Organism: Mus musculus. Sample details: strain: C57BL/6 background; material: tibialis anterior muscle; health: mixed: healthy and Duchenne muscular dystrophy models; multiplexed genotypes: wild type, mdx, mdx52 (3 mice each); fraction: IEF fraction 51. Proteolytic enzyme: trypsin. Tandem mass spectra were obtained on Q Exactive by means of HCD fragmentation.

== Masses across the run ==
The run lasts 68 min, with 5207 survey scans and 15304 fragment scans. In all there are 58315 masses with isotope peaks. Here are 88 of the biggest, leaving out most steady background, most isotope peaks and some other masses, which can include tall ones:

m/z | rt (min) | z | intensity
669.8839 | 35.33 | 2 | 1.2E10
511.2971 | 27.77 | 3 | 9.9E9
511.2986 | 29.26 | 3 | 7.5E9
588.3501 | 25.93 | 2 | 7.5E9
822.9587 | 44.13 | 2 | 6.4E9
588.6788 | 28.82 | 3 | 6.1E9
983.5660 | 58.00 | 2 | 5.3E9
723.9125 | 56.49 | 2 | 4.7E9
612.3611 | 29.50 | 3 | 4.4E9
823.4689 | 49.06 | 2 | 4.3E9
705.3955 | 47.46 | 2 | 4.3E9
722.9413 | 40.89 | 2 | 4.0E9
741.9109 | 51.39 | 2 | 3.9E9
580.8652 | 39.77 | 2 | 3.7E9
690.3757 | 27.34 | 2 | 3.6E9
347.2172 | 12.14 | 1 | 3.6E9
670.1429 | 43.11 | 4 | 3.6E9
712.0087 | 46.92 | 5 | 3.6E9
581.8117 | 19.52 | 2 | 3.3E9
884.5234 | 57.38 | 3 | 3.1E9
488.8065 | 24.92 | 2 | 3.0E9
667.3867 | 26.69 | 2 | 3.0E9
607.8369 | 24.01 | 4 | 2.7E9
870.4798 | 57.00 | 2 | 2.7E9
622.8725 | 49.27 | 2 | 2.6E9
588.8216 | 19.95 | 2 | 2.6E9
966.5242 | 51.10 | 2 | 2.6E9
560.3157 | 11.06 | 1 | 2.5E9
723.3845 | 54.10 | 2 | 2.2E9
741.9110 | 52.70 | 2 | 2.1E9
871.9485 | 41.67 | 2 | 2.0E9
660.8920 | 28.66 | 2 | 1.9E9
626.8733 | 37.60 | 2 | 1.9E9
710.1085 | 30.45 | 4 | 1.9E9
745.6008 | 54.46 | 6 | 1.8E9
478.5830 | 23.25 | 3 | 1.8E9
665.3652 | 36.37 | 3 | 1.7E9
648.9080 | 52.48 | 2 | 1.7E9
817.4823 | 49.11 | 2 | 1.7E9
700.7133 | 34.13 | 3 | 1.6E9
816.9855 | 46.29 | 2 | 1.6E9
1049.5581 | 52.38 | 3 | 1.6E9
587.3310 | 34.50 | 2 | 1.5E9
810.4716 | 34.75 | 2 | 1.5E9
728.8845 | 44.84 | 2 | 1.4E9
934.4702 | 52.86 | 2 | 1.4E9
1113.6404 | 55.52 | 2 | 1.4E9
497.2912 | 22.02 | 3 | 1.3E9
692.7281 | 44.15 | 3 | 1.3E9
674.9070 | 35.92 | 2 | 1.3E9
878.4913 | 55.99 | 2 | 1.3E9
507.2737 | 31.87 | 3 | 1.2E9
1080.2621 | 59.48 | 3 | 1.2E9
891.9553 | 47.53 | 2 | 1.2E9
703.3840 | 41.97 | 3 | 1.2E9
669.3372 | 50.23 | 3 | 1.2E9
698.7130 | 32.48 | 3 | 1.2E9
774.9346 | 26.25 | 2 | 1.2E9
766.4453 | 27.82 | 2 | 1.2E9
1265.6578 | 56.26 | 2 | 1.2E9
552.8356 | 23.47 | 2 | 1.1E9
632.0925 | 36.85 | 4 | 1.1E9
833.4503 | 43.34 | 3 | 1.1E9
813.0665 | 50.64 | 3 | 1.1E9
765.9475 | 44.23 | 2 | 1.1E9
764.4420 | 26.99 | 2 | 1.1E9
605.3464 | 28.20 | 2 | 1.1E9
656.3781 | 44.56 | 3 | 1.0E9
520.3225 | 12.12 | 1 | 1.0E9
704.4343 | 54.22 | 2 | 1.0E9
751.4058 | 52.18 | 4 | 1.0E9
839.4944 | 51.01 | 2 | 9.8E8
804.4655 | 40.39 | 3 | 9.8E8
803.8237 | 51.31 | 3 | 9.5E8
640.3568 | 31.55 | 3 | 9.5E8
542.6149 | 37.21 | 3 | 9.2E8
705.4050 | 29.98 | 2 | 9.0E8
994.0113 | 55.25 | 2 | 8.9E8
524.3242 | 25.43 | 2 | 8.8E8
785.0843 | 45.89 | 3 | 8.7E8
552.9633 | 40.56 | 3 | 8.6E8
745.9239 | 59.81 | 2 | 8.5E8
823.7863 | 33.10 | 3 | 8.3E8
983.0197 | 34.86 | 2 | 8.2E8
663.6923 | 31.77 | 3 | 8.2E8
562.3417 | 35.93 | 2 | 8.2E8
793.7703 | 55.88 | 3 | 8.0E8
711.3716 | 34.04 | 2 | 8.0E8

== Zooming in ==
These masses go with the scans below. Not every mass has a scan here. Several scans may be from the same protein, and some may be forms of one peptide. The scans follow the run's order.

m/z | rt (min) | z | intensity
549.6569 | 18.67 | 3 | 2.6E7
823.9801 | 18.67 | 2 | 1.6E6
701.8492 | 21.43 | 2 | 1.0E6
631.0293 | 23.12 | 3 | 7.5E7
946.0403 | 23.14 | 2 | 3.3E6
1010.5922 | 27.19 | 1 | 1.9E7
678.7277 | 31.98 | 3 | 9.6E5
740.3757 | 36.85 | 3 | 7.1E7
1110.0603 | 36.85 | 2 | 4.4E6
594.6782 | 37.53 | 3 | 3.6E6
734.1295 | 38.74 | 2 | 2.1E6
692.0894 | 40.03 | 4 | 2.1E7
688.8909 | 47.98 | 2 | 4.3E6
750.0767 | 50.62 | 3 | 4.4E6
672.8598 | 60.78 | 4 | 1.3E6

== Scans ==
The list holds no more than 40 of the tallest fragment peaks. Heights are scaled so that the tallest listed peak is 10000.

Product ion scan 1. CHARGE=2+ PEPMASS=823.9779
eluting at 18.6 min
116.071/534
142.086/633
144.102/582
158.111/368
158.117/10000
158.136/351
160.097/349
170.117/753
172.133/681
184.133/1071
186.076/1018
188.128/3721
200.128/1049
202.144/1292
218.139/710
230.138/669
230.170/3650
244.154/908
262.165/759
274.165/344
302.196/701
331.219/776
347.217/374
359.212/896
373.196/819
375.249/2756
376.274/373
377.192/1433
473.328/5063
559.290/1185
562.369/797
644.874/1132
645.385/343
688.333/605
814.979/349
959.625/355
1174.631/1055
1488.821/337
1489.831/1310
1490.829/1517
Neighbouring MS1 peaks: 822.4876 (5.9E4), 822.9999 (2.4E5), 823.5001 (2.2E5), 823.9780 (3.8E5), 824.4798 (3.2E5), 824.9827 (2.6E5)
Matches:
* [TMT6plex]-EAEEK[TMT6plex]EPK[TMT6plex] (prob. 90%)
Source protein: Golgi apparatus protein 1 (Glg1, Q61543)
Fragment matches: 473.328 (y2), 230.170 (whole tag), 559.290 (b3), 644.874 (y7^2), 1174.631 (b6), 359.212 (b1), 331.219 (a1), 688.333 (b4), 376.274 (y1), 959.625 (y4), 814.979 (prec-18^2)

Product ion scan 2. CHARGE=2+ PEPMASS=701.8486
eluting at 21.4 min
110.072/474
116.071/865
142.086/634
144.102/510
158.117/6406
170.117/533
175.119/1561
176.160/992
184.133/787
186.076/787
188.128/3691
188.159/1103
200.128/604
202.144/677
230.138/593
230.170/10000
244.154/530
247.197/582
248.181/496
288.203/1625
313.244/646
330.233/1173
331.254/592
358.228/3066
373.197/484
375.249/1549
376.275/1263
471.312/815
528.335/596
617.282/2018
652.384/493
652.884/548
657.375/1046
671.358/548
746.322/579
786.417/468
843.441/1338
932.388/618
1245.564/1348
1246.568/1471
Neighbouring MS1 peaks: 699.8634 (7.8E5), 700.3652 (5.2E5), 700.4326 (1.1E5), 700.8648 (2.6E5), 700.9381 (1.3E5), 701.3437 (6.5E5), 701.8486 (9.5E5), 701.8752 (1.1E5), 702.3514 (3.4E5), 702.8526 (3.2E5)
Matches:
* [TMT6plex]-QLGEEGPC[Carbamidomethyl]QR (prob. 99%)
Source protein: Triggering receptor expressed on myeloid cells 2 (Trem2, Q99NH8)
Fragment matches: 230.170 (whole tag), 358.228 (b1), 617.282 (y5), 175.119 (y1), 843.441 (b6), 330.233 (a1), 657.375 (b4), 471.312 (b2), 932.388 (y8), 528.335 (b3), 746.322 (y6), 786.417 (b5)

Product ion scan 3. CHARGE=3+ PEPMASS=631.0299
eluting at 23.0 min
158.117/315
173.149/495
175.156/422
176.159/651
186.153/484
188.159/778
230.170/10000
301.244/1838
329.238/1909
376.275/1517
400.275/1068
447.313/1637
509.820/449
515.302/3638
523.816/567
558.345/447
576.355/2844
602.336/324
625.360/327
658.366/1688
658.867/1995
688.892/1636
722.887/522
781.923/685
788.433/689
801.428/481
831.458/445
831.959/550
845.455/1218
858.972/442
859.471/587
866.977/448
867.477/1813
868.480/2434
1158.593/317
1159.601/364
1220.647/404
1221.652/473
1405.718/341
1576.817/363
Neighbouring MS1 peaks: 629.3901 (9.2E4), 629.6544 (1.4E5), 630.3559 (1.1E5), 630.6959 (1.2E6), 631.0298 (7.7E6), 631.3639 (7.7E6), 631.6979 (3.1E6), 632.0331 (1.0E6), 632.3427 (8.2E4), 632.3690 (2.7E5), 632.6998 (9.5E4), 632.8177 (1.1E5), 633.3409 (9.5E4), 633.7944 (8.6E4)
Matches:
* [TMT6plex]-VADSSK[TMT6plex]GPDEAK[TMT6plex] (prob. 99%)
Source protein: Heterogeneous nuclear ribonucleoprotein Q (Syncrip, Q7TMK9)
Fragment matches: 230.170 (whole tag), 515.302 (b3), 576.355 (y3), 658.867 (b9^2 isotope), 329.238 (b1), 301.244 (a1), 658.366 (b9^2), 447.313 (y2), 688.892 (y9^2), 376.275 (y1), 845.455 (y6), 400.275 (b2), 788.433 (y5), 781.923 (y11^2), 523.816 (b6^2), 722.887 (b10^2), 558.345 (y3-18), 625.360 (prec-17^3), 602.336 (b4)

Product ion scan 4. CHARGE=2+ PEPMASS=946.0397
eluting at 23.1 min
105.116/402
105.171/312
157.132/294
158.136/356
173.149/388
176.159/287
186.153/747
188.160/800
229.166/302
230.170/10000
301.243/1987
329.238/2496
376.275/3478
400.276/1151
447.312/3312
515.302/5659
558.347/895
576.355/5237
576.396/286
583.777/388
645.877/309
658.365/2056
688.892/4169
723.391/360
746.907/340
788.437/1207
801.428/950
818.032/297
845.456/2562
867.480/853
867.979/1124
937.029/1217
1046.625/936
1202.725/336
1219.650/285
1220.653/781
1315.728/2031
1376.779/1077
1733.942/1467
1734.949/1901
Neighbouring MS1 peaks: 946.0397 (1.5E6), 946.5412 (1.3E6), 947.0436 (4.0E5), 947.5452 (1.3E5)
The same neutral mass as scan 3, in a different charge state and at about the same time. Shared peaks include scan 3's b3, b9^2, y1, y2, y3, y5, y6 and y9^2.
Matches:
* [TMT6plex]-VADSSK[TMT6plex]GPDEAK[TMT6plex] (prob. 99%)
Source protein: Heterogeneous nuclear ribonucleoprotein Q (Syncrip, Q7TMK9)
Fragment matches: 230.170 (whole tag), 515.302 (b3), 576.355 (y3), 688.892 (y9^2), 376.275 (y1), 447.312 (y2), 845.456 (y6), 329.238 (b1), 658.365 (b9^2), 1315.728 (b9), 301.243 (a1), 937.029 (prec-18^2), 788.437 (y5), 400.276 (b2), 1376.779 (y9), 1046.625 (b6), 558.347 (y3-18), 1202.725 (y7)

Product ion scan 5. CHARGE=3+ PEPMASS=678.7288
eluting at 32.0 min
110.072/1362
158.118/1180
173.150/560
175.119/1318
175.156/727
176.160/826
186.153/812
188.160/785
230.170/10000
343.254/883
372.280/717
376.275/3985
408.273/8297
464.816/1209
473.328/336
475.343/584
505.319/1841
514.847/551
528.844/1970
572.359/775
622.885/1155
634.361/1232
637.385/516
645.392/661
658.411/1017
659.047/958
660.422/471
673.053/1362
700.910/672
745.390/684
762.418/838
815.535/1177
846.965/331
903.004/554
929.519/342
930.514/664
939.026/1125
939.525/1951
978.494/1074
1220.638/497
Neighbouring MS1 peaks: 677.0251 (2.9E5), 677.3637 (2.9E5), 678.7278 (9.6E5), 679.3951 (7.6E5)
Matches:
* [TMT6plex]-LK[TMT6plex]DLQSEQEEK[TMT6plex] (prob. 99%)
Source protein: Uncharacterized protein KIAA0232 (Kiaa0232, Q80U59)
Fragment matches: 230.170 (whole tag), 408.273 (b3^2), 376.275 (y1), 528.844 (b5^2), 505.319 (y2), 673.053 (prec-17^3), 634.361 (y3), 464.816 (b4^2), 815.535 (b3), 978.494 (y6), 343.254 (b1), 762.418 (y4), 572.359 (b6^2), 745.390 (y4-17), 700.910 (b8^2)

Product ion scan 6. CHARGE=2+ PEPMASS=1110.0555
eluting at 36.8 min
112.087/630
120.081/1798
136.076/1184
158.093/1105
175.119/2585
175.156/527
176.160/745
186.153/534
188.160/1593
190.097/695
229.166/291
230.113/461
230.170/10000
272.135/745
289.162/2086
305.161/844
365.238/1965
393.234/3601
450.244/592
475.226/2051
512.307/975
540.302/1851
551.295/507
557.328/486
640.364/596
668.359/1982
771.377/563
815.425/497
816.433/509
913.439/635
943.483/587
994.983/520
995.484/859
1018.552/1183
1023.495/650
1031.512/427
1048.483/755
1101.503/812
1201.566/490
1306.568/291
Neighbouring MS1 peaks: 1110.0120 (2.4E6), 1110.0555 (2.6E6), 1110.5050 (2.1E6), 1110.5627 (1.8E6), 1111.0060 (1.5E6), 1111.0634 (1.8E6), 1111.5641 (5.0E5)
Matches:
* [TMT6plex]-YFQFQEEGK[TMT6plex]EGENR (prob. 99%)
Source protein: Actin-related protein 2/3 complex subunit 2 (Arpc2, Q9CVB6)
Fragment matches: 230.170 (whole tag), 393.234 (b1), 175.119 (y1), 289.162 (y2), 475.226 (y4), 668.359 (b3), 365.238 (a1), 540.302 (b2), 120.081 (F immonium), 136.076 (Y immonium), 1018.552 (y7), 158.093 (y1-17), 512.307 (a2), 272.135 (y2-17), 112.087 (R-17 immonium), 640.364 (a3), 943.483 (b5), 816.433 (b4 isotope), 815.425 (b4), 1201.566 (b7)

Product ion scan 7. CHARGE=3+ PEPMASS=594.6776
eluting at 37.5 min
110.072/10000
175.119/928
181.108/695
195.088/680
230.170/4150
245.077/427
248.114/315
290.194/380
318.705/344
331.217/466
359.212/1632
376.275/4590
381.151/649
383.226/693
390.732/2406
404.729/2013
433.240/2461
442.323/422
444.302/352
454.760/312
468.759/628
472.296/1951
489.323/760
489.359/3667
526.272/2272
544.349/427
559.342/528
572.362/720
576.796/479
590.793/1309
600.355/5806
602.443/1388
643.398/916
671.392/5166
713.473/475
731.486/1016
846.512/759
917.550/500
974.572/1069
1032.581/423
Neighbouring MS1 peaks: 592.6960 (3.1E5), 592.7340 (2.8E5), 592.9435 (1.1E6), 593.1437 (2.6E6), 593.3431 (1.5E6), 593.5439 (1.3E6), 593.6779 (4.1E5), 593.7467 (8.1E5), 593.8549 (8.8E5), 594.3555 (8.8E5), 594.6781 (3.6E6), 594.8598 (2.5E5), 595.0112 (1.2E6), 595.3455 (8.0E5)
Matches:
* [TMT6plex]-ELQAHGADELLK[TMT6plex] (prob. 99%)
Source protein: Actin-related protein 2/3 complex subunit 2 (Arpc2, Q9CVB6)
Fragment matches: 110.072 (H immonium), 600.355 (b3), 671.392 (b4), 376.275 (y1), 230.170 (whole tag), 489.359 (y2), 433.240 (b6^2), 526.272 (b8^2), 404.729 (b5^2), 472.296 (b2), 359.212 (b1), 602.443 (y3), 590.793 (b9^2), 974.572 (y7), 731.486 (y4), 643.398 (a4), 846.512 (y5), 572.362 (a3), 195.088 (HG internal), 381.151 (HGAD internal), 468.759 (b7^2), 917.550 (y6), 713.473 (y4-18), 331.217 (a1), 245.077 (DE internal), 444.302 (a2)

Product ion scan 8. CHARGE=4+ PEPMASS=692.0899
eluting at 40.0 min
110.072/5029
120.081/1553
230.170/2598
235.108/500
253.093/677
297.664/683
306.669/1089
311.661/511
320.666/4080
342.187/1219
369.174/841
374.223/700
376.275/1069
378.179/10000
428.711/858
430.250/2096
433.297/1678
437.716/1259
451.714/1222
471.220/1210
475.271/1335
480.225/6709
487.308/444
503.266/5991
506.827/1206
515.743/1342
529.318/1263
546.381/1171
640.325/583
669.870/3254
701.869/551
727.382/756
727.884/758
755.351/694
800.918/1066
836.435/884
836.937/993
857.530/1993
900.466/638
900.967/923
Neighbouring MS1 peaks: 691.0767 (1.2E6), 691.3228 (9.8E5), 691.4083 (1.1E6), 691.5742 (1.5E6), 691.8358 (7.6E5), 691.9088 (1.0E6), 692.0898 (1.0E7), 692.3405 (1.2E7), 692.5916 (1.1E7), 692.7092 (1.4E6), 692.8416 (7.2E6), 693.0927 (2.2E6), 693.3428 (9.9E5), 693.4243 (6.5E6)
Matches:
* [TMT6plex]-SGEHDFGAAFDGD[Dehydrated]GDRNM[Oxidation]ILGK[TMT6plex] (prob. 40%)
* [TMT6plex]-SGEHDFGAAFDGDGD[Dehydrated]RNM[Oxidation]ILGK[TMT6plex] (prob. 40%)
Same sequence; the site is what is uncertain.
Source protein: Phosphoglucomutase-1 (Pgm1, Q9D0F9), if the peptide is right
Fragment matches, taking the likeliest candidate: 378.179 (b5^2), 480.225 (b7^2), 503.266 (b3), 110.072 (H immonium), 320.666 (b4^2), 669.870 (y11-64^2), 230.170 (whole tag), 433.297 (y2), 120.081 (F immonium), 515.743 (b8^2), 475.271 (a3), 451.714 (b6^2), 471.220 (b7-18^2), 546.381 (y3), 376.275 (y1), 369.174 (b5-18^2), 374.223 (b2), 755.351 (b5), 253.093 (HD internal), 640.325 (b4), 701.869 (y11^2), 311.661 (b4-18^2)

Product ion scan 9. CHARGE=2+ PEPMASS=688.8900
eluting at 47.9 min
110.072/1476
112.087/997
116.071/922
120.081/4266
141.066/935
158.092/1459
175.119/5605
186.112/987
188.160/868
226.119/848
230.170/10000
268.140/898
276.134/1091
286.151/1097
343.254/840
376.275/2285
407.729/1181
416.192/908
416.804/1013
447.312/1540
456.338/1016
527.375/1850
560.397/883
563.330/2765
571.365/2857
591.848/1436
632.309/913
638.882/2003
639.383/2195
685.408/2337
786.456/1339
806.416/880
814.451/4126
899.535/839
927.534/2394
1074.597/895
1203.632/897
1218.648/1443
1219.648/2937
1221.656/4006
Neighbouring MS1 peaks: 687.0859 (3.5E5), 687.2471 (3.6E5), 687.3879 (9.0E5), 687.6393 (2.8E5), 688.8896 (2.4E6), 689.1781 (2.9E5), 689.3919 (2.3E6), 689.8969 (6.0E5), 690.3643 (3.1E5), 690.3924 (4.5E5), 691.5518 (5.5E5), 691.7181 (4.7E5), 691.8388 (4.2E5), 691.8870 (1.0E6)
Matches:
* [TMT6plex]-LK[Succinyl]NELFQR (prob. 90%)
Source protein: Hydroxyacyl-coenzyme A dehydrogenase, mitochondrial (Hadh, Q61425)
Fragment matches: 230.170 (whole tag), 175.119 (y1), 120.081 (F immonium), 814.451 (b4), 571.365 (b2), 563.330 (y4), 927.534 (b5), 685.408 (b3), 158.092 (y1-17), 786.456 (a4), 407.729 (b4^2), 286.151 (y2-17), 112.087 (R-17 immonium), 1074.597 (b6), 806.416 (y6), 343.254 (b1), 899.535 (a5)

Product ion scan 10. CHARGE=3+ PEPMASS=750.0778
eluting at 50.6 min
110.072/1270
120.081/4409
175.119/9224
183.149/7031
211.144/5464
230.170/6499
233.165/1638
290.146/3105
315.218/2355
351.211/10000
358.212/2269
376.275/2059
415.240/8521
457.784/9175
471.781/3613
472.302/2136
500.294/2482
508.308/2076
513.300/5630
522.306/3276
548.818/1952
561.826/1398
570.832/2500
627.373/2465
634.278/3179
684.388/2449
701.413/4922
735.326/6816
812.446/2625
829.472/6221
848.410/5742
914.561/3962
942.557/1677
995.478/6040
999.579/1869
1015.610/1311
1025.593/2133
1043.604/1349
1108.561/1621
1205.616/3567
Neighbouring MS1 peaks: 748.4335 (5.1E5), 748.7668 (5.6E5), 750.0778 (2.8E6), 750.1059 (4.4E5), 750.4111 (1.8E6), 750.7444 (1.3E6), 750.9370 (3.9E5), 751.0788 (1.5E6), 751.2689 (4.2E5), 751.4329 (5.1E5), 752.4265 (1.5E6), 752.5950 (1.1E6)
Matches: none found

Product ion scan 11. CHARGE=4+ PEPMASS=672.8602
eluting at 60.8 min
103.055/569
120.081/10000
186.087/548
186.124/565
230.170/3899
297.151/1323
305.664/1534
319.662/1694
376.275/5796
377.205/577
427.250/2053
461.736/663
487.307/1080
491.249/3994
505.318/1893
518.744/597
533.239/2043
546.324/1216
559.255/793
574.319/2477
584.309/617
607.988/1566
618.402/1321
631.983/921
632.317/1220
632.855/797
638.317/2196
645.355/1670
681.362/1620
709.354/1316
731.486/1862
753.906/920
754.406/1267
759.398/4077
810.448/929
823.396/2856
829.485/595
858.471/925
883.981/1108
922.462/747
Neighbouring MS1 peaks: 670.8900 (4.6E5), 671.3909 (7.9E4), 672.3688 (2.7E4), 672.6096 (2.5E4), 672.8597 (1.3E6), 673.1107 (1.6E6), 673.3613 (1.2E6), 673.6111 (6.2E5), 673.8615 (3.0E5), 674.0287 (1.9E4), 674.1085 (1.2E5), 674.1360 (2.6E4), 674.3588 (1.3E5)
Matches:
* [TMT6plex]-M[Oxidation]NFANVFIGANPLAVDLLEK[TMT6plex], carrying a calcium ion in place of two protons (+37.947 Da) at an undetermined site (prob. 90%)
Source protein: Mitogen-activated protein kinase 14 (Mapk14, P47811)
Fragment matches: 120.081 (F immonium), 376.275 (y1), 759.398 (b5-64), 491.249 (b2), 230.170 (whole tag), 823.396 (b5), 574.319 (b3-64), 638.317 (b3), 427.250 (b2-64), 505.318 (y2), 731.486 (y4), 645.355 (b4-64), 681.362 (y10-17^2), 618.402 (y3), 709.354 (b4), 754.406 (y12^2 isotope), 883.981 (y14^2), 487.307 (y2-18), 810.448 (y13^2), 858.471 (b6-64), 753.906 (y12^2), 632.855 (y9^2), 922.462 (b6), 377.205 (b1), 186.087 (AN internal)

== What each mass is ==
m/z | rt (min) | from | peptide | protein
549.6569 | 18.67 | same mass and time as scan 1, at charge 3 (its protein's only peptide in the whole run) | [TMT6plex]-EAEEK[TMT6plex]EPK[TMT6plex] | Glg1 (rests on one peptide)
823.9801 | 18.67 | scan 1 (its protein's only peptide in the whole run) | [TMT6plex]-EAEEK[TMT6plex]EPK[TMT6plex] | Glg1 (rests on one peptide)
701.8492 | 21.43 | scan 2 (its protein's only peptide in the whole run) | [TMT6plex]-QLGEEGPC[Carbamidomethyl]QR | Trem2 (rests on one peptide)
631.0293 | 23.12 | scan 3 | [TMT6plex]-VADSSK[TMT6plex]GPDEAK[TMT6plex] | Syncrip
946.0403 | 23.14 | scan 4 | [TMT6plex]-VADSSK[TMT6plex]GPDEAK[TMT6plex] | Syncrip
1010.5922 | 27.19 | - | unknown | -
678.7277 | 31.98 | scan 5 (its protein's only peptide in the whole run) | [TMT6plex]-LK[TMT6plex]DLQSEQEEK[TMT6plex] | Kiaa0232 (rests on one peptide)
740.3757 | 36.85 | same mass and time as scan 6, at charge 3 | [TMT6plex]-YFQFQEEGK[TMT6plex]EGENR | Arpc2
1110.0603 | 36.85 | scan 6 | [TMT6plex]-YFQFQEEGK[TMT6plex]EGENR | Arpc2
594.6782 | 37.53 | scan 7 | [TMT6plex]-ELQAHGADELLK[TMT6plex] | Arpc2
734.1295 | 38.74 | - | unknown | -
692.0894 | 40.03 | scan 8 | [TMT6plex]-SGEHDFGAAFDGD[Dehydrated]GDRNM[Oxidation]ILGK[TMT6plex] (only a guess) | Pgm1, if the peptide is right
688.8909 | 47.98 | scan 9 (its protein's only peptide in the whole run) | [TMT6plex]-LK[Succinyl]NELFQR | Hadh (rests on one peptide)
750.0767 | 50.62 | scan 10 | unknown | -
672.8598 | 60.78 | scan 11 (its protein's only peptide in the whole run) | [TMT6plex]-M[Oxidation]NFANVFIGANPLAVDLLEK[TMT6plex], carrying a calcium ion in place of two protons (+37.947 Da) at an undetermined site | Mapk14 (rests on one peptide)

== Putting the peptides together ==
- Scans 6 and 7: 2 peptides of Actin-related protein 2/3 complex subunit 2 (Arpc2, Q9CVB6). These scans cover residues 66-77 and 128-141 of its 300 residues.